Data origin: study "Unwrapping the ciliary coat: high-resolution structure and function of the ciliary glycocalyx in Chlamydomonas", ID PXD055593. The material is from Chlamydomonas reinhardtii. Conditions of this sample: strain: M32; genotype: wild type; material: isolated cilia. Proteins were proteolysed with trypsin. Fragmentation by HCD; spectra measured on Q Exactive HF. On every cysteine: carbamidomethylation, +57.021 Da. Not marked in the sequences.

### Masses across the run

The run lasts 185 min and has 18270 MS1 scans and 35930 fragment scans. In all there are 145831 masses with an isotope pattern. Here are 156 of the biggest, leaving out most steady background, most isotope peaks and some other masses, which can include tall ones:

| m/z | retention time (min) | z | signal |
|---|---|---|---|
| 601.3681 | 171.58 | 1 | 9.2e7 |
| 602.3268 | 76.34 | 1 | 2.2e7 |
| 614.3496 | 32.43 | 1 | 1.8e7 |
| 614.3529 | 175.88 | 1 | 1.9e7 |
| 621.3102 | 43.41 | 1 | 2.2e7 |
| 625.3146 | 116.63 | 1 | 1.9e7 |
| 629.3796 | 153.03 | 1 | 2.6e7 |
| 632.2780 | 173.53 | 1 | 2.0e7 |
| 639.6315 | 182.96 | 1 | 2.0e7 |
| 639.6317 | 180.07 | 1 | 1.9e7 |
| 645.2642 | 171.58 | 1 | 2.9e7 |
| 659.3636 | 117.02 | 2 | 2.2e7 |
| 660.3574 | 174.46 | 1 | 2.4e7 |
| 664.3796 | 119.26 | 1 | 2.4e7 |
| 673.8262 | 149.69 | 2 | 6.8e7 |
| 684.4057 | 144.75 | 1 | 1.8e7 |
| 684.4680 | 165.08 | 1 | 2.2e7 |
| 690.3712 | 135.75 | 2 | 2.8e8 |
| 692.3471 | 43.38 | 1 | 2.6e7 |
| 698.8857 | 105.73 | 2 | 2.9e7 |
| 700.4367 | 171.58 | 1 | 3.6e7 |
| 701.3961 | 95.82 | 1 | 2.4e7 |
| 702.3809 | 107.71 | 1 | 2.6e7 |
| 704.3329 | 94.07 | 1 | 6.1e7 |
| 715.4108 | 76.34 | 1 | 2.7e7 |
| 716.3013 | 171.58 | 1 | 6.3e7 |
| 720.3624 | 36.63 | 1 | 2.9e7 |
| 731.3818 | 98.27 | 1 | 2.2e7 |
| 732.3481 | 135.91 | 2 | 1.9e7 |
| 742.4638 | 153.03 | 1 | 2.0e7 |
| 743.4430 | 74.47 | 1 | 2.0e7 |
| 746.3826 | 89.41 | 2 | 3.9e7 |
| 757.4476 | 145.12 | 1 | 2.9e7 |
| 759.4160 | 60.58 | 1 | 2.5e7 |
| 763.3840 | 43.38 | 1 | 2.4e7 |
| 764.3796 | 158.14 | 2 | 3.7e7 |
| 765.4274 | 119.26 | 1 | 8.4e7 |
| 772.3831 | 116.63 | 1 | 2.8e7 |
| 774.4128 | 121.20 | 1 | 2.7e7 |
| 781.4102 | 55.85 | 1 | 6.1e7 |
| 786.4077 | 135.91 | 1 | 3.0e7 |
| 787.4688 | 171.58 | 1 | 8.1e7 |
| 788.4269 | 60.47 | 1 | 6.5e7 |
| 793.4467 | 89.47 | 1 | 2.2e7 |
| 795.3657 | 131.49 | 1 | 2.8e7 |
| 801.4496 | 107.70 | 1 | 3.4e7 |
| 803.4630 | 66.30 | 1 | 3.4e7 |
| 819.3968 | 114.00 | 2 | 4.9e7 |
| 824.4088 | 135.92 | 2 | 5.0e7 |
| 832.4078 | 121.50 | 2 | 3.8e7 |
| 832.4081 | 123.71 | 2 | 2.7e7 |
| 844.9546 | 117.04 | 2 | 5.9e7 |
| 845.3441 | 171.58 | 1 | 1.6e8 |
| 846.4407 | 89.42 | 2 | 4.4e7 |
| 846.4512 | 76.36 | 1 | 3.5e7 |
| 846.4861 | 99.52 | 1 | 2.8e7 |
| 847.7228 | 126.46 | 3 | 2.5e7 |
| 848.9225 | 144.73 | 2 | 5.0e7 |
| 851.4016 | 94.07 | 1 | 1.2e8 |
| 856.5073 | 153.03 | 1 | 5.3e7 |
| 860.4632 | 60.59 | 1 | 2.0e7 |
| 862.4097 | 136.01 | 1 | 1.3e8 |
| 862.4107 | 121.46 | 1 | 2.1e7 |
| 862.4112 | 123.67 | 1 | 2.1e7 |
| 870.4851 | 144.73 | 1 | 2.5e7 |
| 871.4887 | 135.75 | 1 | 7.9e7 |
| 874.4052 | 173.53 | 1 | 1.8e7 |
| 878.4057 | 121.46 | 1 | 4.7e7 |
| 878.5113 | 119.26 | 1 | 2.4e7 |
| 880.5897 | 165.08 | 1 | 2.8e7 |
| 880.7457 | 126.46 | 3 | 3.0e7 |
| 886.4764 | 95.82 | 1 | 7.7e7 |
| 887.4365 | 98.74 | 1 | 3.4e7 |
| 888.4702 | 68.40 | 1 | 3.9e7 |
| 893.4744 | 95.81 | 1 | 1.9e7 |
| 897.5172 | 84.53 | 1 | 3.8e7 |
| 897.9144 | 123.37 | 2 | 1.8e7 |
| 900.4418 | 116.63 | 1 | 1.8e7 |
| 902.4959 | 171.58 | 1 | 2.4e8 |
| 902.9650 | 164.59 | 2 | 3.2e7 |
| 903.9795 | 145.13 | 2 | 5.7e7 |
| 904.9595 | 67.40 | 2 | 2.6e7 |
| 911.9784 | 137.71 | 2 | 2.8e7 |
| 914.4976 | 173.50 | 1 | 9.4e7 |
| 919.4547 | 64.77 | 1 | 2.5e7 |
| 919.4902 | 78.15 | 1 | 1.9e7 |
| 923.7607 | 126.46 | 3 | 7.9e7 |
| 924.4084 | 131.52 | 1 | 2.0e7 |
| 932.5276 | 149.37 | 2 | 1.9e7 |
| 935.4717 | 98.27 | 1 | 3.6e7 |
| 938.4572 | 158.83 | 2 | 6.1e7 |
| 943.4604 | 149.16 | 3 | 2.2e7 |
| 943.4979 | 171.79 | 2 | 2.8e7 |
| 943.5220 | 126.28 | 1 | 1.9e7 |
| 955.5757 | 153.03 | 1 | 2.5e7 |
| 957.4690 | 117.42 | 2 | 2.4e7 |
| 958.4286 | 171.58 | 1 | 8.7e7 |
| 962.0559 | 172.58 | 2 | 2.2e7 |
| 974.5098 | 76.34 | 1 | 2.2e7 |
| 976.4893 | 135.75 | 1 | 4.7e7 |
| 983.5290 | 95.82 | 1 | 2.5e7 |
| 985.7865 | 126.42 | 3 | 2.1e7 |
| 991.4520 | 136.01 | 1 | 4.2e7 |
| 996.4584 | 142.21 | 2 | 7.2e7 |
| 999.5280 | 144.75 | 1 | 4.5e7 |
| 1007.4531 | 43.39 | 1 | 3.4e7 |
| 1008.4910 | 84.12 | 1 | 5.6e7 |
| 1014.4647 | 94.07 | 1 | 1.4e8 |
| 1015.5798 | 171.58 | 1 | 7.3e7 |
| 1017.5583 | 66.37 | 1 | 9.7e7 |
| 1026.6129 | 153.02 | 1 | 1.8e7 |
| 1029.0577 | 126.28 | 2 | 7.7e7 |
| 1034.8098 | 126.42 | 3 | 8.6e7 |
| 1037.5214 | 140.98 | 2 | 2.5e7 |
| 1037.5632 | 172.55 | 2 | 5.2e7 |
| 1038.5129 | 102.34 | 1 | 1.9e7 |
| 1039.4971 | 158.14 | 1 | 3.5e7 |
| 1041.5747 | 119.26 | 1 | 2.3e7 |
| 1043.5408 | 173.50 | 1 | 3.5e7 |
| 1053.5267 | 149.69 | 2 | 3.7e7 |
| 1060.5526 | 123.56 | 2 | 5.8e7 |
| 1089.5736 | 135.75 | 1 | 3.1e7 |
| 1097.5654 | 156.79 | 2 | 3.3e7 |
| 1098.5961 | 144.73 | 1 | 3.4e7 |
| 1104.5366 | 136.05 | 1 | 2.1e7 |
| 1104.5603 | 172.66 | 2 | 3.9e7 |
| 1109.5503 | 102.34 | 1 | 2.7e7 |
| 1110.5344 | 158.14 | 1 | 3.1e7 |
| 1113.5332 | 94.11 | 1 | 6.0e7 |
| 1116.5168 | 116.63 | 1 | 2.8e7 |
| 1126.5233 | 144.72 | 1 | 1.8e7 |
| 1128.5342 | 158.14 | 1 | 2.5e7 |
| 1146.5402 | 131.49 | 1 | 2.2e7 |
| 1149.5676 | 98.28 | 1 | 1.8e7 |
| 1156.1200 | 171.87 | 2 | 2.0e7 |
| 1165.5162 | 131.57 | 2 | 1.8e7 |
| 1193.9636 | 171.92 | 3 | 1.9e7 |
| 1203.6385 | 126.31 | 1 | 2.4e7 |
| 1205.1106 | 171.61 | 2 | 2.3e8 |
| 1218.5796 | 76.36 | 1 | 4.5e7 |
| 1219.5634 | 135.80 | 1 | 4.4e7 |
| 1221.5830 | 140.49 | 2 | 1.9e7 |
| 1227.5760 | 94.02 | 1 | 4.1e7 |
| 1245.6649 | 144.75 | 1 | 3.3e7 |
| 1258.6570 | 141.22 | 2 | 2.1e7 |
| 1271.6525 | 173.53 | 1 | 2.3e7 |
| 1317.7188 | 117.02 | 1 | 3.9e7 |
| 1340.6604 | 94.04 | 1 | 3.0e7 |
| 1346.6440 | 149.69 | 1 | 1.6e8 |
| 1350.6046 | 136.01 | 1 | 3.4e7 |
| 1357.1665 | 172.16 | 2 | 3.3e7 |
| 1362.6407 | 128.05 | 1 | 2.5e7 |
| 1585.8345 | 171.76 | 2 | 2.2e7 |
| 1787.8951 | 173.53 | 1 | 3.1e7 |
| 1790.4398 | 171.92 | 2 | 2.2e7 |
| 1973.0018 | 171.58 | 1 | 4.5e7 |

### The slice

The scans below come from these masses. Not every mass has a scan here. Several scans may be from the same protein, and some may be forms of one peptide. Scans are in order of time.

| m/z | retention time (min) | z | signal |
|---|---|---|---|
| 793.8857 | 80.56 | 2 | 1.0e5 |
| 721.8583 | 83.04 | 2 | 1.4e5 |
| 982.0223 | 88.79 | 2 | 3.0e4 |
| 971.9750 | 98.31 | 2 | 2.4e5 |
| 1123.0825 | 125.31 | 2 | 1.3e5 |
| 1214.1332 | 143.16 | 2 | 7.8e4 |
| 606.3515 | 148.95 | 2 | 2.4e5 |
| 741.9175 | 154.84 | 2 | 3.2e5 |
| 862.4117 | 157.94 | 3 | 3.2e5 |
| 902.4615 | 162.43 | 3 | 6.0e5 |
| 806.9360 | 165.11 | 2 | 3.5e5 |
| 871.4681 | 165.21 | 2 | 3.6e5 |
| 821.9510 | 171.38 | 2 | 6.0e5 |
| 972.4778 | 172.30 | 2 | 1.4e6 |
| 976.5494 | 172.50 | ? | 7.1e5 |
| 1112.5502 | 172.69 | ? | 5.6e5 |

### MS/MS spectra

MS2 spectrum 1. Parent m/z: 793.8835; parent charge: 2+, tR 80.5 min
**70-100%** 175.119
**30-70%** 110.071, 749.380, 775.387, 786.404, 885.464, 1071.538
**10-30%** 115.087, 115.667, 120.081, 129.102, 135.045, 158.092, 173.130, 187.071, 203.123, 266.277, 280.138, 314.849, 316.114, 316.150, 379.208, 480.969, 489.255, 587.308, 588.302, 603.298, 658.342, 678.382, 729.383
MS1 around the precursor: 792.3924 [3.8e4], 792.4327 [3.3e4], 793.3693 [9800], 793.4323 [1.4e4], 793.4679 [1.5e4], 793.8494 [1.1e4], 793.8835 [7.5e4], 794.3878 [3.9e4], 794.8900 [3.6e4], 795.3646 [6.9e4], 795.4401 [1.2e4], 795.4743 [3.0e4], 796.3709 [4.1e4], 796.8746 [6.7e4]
Explained peaks: imm(H) (110.071); imm(F) (120.081); y1-17 (158.092); a2 (173.130); y1 (175.119); int GE (187.071); int AAH (280.138); int DEA (316.114); b3 (316.150); y3 (379.208); y5 (587.308); y6 (658.342); y7 (729.383); y8 (786.404); y9 (885.464); y11 (1071.538)
Match: LSDEAGEVGAAAHFGR
Estimated confidence: 99%
Protein: Cilia- and flagella-associated protein 54 (CFAP54, A8J666)

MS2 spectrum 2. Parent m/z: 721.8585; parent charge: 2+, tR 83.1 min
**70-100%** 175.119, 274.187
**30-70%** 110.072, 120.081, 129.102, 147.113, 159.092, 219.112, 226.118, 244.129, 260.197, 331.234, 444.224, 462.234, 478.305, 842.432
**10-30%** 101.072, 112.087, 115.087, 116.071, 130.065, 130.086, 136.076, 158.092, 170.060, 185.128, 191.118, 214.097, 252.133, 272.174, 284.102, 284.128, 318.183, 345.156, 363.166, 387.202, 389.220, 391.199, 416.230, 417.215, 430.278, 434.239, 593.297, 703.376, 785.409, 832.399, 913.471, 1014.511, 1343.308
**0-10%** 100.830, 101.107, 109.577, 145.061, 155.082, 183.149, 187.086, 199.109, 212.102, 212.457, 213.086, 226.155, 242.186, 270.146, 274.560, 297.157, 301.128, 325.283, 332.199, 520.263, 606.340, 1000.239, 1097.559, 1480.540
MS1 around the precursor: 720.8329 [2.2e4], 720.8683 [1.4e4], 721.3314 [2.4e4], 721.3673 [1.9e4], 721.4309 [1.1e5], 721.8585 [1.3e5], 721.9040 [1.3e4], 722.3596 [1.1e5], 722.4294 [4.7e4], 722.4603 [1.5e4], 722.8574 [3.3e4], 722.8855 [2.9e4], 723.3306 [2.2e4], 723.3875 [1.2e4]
Explained peaks: imm(Q) (101.072); imm(R-17) (112.087); y1-17 (158.092); imm(W) (159.092); y1 (175.119); int AGP (226.118); b2-17 (284.102); b2 (301.128); y4 (430.278); y7 (785.409); y8 (842.432); y9 (913.471); y10 (1014.511)
Match: WNQTAGPEEALAR
Estimated confidence: 99%
Protein: IC97/Casc1 N-terminal domain-containing protein (CHLRE_14g631200v5, A0A2K3CYR5)

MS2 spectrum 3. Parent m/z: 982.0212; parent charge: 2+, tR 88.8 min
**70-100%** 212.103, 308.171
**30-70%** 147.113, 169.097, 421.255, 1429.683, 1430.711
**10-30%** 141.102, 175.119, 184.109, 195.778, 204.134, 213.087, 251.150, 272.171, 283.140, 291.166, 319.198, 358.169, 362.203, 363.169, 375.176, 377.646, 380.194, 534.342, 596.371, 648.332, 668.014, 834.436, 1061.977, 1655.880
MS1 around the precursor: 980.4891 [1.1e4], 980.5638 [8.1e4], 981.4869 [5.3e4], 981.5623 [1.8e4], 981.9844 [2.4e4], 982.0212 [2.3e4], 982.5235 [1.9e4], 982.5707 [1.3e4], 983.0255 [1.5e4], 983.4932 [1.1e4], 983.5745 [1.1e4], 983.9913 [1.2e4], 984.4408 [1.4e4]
Explained peaks: y1 (147.113); b3 (308.171); y3 (319.198); b4 (421.255); b5 (534.342); y14 (1429.683); y16 (1655.880)
Match: GLHLLPEDRDAEAAGVTAK
Estimated confidence: 90%
Protein: IC97/Casc1 N-terminal domain-containing protein (CHLRE_14g631200v5, A0A2K3CYR5)

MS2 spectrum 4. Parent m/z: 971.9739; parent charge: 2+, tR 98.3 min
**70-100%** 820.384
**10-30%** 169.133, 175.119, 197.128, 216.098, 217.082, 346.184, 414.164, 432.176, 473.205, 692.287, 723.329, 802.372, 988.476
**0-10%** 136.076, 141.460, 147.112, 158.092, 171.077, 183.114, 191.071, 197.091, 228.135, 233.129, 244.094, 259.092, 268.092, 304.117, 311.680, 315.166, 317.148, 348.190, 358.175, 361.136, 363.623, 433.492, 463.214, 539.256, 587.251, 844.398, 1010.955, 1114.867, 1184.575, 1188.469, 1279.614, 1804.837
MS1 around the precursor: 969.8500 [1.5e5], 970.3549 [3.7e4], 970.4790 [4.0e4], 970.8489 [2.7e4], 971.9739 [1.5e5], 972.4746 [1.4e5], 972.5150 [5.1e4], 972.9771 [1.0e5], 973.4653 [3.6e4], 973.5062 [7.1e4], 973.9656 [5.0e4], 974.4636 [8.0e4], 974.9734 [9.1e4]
Explained peaks: imm(Y) (136.076); y1 (147.112); int PV-28 (169.133); int PV (197.128); int SGA (216.098); b2 (217.082); int GAV (228.135); b3 (304.117); int SGAV (315.166); int TSGA (317.148); y3 (348.190); int PPY (358.175); b4 (361.136); b5-18 (414.164); b5 (432.176); y4 (463.214); int PPYD (473.205); y6 (723.329); y7-18 (802.372); y7 (820.384); y9 (988.476)
Match: DTSGAVVEPVPAPPYDNSK
Estimated confidence: 99%
Protein: Cilia- and flagella-associated protein 54 (CFAP54, A8J666)

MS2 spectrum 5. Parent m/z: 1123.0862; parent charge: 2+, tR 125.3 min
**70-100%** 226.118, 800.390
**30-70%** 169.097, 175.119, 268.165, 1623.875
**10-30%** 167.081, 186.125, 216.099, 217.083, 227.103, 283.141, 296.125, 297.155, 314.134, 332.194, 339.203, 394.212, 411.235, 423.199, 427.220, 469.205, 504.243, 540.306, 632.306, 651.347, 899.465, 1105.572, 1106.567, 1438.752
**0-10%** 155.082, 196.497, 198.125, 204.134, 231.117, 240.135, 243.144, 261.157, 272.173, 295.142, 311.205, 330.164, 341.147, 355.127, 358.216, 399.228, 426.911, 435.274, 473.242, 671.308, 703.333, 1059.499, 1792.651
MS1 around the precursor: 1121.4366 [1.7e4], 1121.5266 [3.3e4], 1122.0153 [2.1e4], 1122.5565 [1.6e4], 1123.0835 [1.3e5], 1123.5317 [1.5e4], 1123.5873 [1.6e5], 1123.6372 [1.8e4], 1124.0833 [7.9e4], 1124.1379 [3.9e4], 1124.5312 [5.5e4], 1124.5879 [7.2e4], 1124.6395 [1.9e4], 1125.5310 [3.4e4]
Explained peaks: y2-18 (186.125); y2 (204.134); a3 (216.099); int PAG (226.118); y3-18 (243.144); y3 (261.157); int PAV (268.165); int PES-18 (296.125); int APQ (297.155); int PES (314.134); int ESI (330.164); y4 (332.194); int PAVA (339.203); b4 (341.147); int APQP (394.212); int PESI (427.220); b5 (469.205); y6 (504.243); int PESIL (540.306); y8 (632.306); y9 (703.333); y10 (800.390); y11 (899.465); y16 (1438.752)
Match: GDAPQPAVAPESILVPAGAGDAGGK
Estimated confidence: 90%
Protein: Cilia- and flagella-associated protein 54 (CFAP54, A8J666)

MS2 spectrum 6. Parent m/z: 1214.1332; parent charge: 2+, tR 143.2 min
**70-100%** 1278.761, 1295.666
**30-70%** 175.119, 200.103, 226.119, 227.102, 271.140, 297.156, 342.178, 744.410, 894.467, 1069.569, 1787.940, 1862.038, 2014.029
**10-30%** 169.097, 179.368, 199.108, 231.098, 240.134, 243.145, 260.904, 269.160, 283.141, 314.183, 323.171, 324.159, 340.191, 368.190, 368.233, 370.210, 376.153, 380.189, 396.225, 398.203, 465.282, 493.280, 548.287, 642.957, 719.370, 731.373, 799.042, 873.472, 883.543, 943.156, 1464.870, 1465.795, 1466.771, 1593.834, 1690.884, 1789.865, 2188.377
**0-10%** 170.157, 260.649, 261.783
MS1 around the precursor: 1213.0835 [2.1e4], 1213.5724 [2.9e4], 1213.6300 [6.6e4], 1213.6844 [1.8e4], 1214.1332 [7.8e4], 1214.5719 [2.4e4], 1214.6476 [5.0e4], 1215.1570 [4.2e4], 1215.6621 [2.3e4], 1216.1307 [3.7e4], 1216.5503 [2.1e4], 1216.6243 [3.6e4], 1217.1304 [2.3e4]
Explained peaks: int AP (169.097); y1 (175.119); int PE-28 (199.108); b3 (200.103); int PGA (226.119); int PE (227.102); int AAP (240.134); a4 (243.145); b4 (271.140); int PGAG (283.141); a5 (314.183); int PPGA (323.171); b5 (342.178); int PGAGL (396.225); int PPGAGL (493.280); y4 (548.287); y6 (744.410); y17^2 (894.467); y9 (1069.569); y11 (1295.666); y15 (1593.834); y16 (1690.884); y17 (1787.940); y19 (2014.029)
Match: GAAAAAPEPPGAGLPEPVEPVMLER selected as M+1
Estimated confidence: 99%
Protein: Cilia- and flagella-associated protein 54 (CFAP54, A8J666)

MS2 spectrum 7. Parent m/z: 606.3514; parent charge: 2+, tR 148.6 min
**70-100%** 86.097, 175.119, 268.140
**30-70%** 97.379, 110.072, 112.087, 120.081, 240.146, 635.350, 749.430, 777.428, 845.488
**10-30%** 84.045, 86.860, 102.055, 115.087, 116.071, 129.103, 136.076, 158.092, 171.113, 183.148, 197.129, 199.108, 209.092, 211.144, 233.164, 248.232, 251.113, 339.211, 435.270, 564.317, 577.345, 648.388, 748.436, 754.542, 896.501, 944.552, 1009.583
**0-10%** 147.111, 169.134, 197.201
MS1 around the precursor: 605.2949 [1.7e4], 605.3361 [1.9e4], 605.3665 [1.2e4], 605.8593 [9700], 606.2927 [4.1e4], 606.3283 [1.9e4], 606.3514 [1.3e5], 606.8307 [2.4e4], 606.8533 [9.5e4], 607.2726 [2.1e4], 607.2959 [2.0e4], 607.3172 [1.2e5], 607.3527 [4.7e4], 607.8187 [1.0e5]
Explained peaks: a1 (84.045); imm(L/I) (86.097); imm(E) (102.055); imm(R-17) (112.087); imm(F) (120.081); y1-17 (158.092); int VP-28 (169.134); y1 (175.119); int PL-28 (183.148); int VP (197.129); int PL (211.144); a2 (240.146); b2-17 (251.113); b2 (268.140); a3 (339.211); y3 (435.270); y4 (564.317); b5 (577.345); y5 (635.350); b6 (648.388); y6 (748.436); a7 (749.430); b7 (777.428); y7 (845.488); y8 (944.552)
Match: [Gln->pyro-Glu]-QRVPLAEFLR
Estimated confidence: 99%
Protein: IC97/Casc1 N-terminal domain-containing protein (CHLRE_14g631200v5, A0A2K3CYR5)

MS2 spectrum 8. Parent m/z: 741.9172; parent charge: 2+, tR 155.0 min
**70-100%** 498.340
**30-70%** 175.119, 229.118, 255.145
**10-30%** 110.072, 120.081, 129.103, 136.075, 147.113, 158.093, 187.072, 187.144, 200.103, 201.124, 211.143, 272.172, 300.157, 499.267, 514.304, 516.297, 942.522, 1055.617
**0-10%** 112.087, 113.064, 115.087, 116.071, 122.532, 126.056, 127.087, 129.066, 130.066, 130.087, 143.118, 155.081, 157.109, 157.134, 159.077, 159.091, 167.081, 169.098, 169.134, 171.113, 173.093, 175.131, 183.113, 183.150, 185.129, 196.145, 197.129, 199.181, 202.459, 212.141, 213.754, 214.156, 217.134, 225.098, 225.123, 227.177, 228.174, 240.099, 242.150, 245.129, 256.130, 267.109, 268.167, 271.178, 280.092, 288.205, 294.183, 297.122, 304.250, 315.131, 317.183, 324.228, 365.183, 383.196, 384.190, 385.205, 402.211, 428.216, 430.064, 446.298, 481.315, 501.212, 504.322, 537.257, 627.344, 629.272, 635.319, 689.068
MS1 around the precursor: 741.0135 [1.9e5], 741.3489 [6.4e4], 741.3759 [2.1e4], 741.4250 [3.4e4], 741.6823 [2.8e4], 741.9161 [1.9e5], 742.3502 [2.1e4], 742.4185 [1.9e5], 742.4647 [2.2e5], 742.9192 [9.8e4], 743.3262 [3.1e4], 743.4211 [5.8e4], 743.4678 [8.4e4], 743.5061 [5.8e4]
Explained peaks: imm(R-17) (112.087); y1-18 (157.109); y1-17 (158.093); y1 (175.119); a2 (201.124); b2 (229.118); y2-17 (271.178); y2 (288.205); b3 (300.157); int DAQ (315.131); int PLL (324.228); b4 (428.216); y4-17 (481.315); y4 (498.340); y8 (942.522); y9 (1055.617)
Match: LDAQLSELDPLLR
Estimated confidence: 99%
Protein: IC97/Casc1 N-terminal domain-containing protein (CHLRE_14g631200v5, A0A2K3CYR5)

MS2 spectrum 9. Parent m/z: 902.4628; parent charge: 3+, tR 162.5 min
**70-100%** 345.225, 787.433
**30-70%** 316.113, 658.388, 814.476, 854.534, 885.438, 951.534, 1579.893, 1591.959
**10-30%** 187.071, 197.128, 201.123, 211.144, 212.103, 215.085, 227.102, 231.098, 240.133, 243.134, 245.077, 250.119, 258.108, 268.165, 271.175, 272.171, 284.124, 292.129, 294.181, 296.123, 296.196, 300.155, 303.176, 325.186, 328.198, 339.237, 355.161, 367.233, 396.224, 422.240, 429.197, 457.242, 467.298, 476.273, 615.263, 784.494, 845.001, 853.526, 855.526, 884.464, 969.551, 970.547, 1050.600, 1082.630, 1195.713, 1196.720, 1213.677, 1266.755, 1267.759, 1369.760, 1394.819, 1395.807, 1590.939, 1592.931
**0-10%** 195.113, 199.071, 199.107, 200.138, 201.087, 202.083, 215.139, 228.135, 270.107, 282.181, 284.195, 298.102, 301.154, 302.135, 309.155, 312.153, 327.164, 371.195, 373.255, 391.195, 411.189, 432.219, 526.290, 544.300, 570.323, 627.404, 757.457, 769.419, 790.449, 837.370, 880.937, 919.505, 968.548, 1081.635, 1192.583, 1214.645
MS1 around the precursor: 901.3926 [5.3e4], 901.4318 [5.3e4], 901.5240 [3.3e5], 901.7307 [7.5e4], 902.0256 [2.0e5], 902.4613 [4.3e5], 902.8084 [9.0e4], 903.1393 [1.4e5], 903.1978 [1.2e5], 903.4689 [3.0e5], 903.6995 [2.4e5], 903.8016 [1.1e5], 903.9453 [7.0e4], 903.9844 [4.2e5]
Explained peaks: nothing assigned
Match: no confident match

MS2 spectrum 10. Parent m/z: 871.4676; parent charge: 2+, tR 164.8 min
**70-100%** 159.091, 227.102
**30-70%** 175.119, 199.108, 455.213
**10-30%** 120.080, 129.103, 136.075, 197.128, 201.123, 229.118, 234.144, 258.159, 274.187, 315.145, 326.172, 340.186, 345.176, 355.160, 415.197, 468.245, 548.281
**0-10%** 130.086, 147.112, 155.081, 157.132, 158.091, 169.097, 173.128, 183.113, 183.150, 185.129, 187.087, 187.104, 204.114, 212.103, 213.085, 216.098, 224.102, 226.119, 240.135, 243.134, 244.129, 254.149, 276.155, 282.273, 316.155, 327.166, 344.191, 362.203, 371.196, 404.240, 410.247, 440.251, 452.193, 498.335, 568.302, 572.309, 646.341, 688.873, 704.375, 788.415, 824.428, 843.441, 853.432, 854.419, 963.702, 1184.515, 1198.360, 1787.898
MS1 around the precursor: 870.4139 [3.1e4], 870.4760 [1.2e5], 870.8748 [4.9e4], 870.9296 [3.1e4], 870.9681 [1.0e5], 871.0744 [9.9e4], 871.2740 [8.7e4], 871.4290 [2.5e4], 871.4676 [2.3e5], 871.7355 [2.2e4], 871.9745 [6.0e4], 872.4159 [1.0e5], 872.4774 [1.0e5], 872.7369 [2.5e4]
Explained peaks: y1-18 (129.103); y1-17 (130.086); y1 (147.112); imm(W) (159.091); b3 (226.119); y2 (234.144); a4 (327.166); int PEI (340.186); y3-18 (344.191); y3-17 (345.176); b4 (355.160); y3 (362.203); a5 (440.251); int PEID (455.213); b5 (468.245); y4 (548.281); y6 (704.375)
Match: GAPEIDLLEVGVWQSK selected as M+1
Estimated confidence: 99%
Protein: GH16 domain-containing protein (CHLRE_12g509200v5, A0A2K3D2P5)

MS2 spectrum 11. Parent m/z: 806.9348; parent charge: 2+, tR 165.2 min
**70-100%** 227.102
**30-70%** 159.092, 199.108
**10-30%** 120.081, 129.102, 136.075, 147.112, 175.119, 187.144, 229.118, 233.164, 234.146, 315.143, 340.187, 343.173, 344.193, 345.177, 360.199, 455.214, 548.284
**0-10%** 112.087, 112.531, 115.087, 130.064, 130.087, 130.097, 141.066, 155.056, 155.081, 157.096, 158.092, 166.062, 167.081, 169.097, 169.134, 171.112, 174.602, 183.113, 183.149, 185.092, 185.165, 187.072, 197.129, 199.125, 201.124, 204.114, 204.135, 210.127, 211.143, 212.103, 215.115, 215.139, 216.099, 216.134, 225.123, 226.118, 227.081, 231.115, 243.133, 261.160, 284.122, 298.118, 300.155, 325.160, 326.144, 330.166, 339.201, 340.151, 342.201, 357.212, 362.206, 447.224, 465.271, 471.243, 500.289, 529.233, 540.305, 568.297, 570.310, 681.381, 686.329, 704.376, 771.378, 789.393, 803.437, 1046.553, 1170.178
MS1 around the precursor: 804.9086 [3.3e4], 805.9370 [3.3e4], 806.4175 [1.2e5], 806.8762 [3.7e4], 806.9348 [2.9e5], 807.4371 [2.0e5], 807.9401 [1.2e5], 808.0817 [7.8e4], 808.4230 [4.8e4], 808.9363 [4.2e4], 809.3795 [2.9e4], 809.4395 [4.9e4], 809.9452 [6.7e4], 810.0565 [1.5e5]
Explained peaks: y1-18 (129.102); y1-17 (130.087); y1 (147.112); int VG (157.096); imm(W) (159.092); a2 (199.108); int ID-28 (201.124); int EI-28 (215.139); int QS (216.099); y2-18 (216.134); int EI-18 (225.123); b2 (227.102); int ID (229.118); y2 (234.146); int EI (243.133); int WQ (315.143); b3 (340.187); int IDL (342.201); y3-18 (344.193); y3-17 (345.177); y3 (362.206); b4 (455.214); int EIDL (471.243); a5 (540.305); y4 (548.284); b5 (568.297); b6 (681.381); y6 (704.376); y7 (803.437)
Match: PEIDLLEVGVWQSK
Estimated confidence: 99%
Protein: GH16 domain-containing protein (CHLRE_12g509200v5, A0A2K3D2P5)

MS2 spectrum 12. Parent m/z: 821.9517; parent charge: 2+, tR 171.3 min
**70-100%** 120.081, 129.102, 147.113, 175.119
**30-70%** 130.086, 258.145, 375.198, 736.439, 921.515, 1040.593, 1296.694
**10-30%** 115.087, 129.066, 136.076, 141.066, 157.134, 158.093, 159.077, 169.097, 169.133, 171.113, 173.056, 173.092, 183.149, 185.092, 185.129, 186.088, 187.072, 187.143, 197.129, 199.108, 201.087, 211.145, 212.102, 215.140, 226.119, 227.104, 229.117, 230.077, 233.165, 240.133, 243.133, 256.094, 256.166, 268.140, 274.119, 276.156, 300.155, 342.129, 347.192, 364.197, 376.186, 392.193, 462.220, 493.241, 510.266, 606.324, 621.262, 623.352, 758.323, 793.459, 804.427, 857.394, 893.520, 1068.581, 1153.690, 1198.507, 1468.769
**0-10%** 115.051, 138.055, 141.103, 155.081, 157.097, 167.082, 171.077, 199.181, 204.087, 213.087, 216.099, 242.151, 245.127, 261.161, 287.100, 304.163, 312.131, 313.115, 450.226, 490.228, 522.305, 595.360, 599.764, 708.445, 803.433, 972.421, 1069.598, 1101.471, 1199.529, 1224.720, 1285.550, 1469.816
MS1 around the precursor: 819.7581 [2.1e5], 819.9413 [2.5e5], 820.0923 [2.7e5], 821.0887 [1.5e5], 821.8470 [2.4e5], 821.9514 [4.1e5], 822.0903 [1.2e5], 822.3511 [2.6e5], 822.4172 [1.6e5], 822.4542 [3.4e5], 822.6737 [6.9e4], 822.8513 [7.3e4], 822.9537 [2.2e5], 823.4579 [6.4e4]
Explained peaks: imm(F) (120.081); y1-18 (129.102); y1-17 (130.086); y1 (147.113); y2-18 (258.145); b2 (268.140); y2 (276.156); int LDA (300.155); y3 (347.192); b3-17 (364.197); int FLD (376.186); y4 (462.220); b4-17 (493.241); b4 (510.266); a5 (595.360); b5-17 (606.324); b5 (623.352); a6 (708.445); b6 (736.439); b7 (793.459); a8 (893.520); b8 (921.515); a9 (1040.593); b9 (1068.581); b11 (1296.694)
Match: [Gln->pyro-Glu]-QRLELLGQFLDAEK
Estimated confidence: 99%
Protein: IC97/Casc1 N-terminal domain-containing protein (CHLRE_14g631200v5, A0A2K3CYR5)

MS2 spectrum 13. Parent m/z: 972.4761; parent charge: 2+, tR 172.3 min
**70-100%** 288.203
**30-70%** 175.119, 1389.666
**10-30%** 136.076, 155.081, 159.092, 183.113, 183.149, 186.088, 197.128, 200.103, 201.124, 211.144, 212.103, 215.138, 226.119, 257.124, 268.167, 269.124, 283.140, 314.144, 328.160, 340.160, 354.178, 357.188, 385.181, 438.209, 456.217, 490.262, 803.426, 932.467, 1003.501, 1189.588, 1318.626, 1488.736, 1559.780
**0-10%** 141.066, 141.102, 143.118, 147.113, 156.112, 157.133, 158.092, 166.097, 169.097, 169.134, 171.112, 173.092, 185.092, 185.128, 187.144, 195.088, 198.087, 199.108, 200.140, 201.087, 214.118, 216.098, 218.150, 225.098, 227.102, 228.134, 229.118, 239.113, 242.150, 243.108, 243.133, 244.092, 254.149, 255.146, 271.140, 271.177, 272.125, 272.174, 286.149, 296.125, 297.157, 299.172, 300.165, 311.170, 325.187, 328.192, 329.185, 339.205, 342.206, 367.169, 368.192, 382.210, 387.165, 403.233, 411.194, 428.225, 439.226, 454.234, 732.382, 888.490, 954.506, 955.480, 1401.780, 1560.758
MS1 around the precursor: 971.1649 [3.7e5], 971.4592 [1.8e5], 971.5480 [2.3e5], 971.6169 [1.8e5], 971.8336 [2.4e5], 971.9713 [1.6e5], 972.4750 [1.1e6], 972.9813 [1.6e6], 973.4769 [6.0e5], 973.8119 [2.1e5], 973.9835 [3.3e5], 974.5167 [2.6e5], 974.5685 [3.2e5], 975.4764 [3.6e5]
Explained peaks: int AV-28 (143.118); int AL-28 (157.133); y1-17 (158.092); imm(W) (159.092); int AV (171.112); int AE-28 (173.092); y1 (175.119); int AL (185.128); int AGG (186.088); b3 (200.103); int AE (201.087); int DL-28 (201.124); int LE-28 (215.138); int DL (229.118); b4-18 (239.113); int AAV (242.150); int LE (243.133); b4 (257.124); y2-17 (271.177); int AEA (272.125); a5 (286.149); y2 (288.203); int GAAV (299.172); b5 (314.144); a6 (357.188); b6-18 (367.169); b6 (385.181); int AEW (387.165); y3 (403.233); a7 (428.225); b7-18 (438.209); b7 (456.217); y4 (490.262); y6 (732.382); y7 (803.426); y8 (932.467); y9 (1003.501); y10 (1189.588); y11 (1318.626); y12 (1389.666); y13 (1488.736); y14 (1559.780)
Match: GAAGGAAVAEWAEALESDLR
Estimated confidence: 99%
Protein: IC97/Casc1 N-terminal domain-containing protein (CHLRE_14g631200v5, A0A2K3CYR5)

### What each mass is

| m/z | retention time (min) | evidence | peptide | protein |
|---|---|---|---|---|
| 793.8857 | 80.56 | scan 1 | LSDEAGEVGAAAHFGR | CFAP54 |
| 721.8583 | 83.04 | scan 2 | WNQTAGPEEALAR | IC97/Casc1 N-terminal domain-containing protein (A0A2K3CYR5) |
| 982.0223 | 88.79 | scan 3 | GLHLLPEDRDAEAAGVTAK | IC97/Casc1 N-terminal domain-containing protein (A0A2K3CYR5) |
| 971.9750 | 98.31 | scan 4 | DTSGAVVEPVPAPPYDNSK | CFAP54 |
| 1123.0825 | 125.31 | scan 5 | GDAPQPAVAPESILVPAGAGDAGGK | CFAP54 |
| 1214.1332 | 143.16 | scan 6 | GAAAAAPEPPGAGLPEPVEPVMLER selected as M+1 | CFAP54 |
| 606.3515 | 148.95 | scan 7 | [Gln->pyro-Glu]-QRVPLAEFLR | IC97/Casc1 N-terminal domain-containing protein (A0A2K3CYR5) |
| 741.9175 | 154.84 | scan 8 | LDAQLSELDPLLR | IC97/Casc1 N-terminal domain-containing protein (A0A2K3CYR5) |
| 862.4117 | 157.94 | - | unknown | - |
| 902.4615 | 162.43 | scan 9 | unknown | - |
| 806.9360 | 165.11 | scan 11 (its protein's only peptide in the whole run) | PEIDLLEVGVWQSK | GH16 domain-containing protein (A0A2K3D2P5) (rests on one peptide) |
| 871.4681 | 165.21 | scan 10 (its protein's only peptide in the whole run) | GAPEIDLLEVGVWQSK selected as M+1 | GH16 domain-containing protein (A0A2K3D2P5) (rests on one peptide) |
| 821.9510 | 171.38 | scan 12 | [Gln->pyro-Glu]-QRLELLGQFLDAEK | IC97/Casc1 N-terminal domain-containing protein (A0A2K3CYR5) |
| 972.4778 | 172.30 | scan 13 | GAAGGAAVAEWAEALESDLR | IC97/Casc1 N-terminal domain-containing protein (A0A2K3CYR5) |
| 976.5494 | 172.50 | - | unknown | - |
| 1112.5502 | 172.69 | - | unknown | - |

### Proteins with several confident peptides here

- Scans 1, 4, 5 and 6: 4 peptides of Cilia- and flagella-associated protein 54 (CFAP54, A8J666). These scans cover residues 1100-1115, 1508-1532, 2097-2115 and 2194-2218 of its 3081 residues.
- Scans 2, 3, 7, 8, 12 and 13: 6 peptides of IC97/Casc1 N-terminal domain-containing protein (CHLRE_14g631200v5, A0A2K3CYR5). These scans cover residues 54-67, 70-82, 115-124, 205-224, 565-583 and 609-621 of its 760 residues.
- Scans 10 and 11: 2 peptides of GH16 domain-containing protein (CHLRE_12g509200v5, A0A2K3D2P5). These scans cover residues 168-183 of its 534 residues.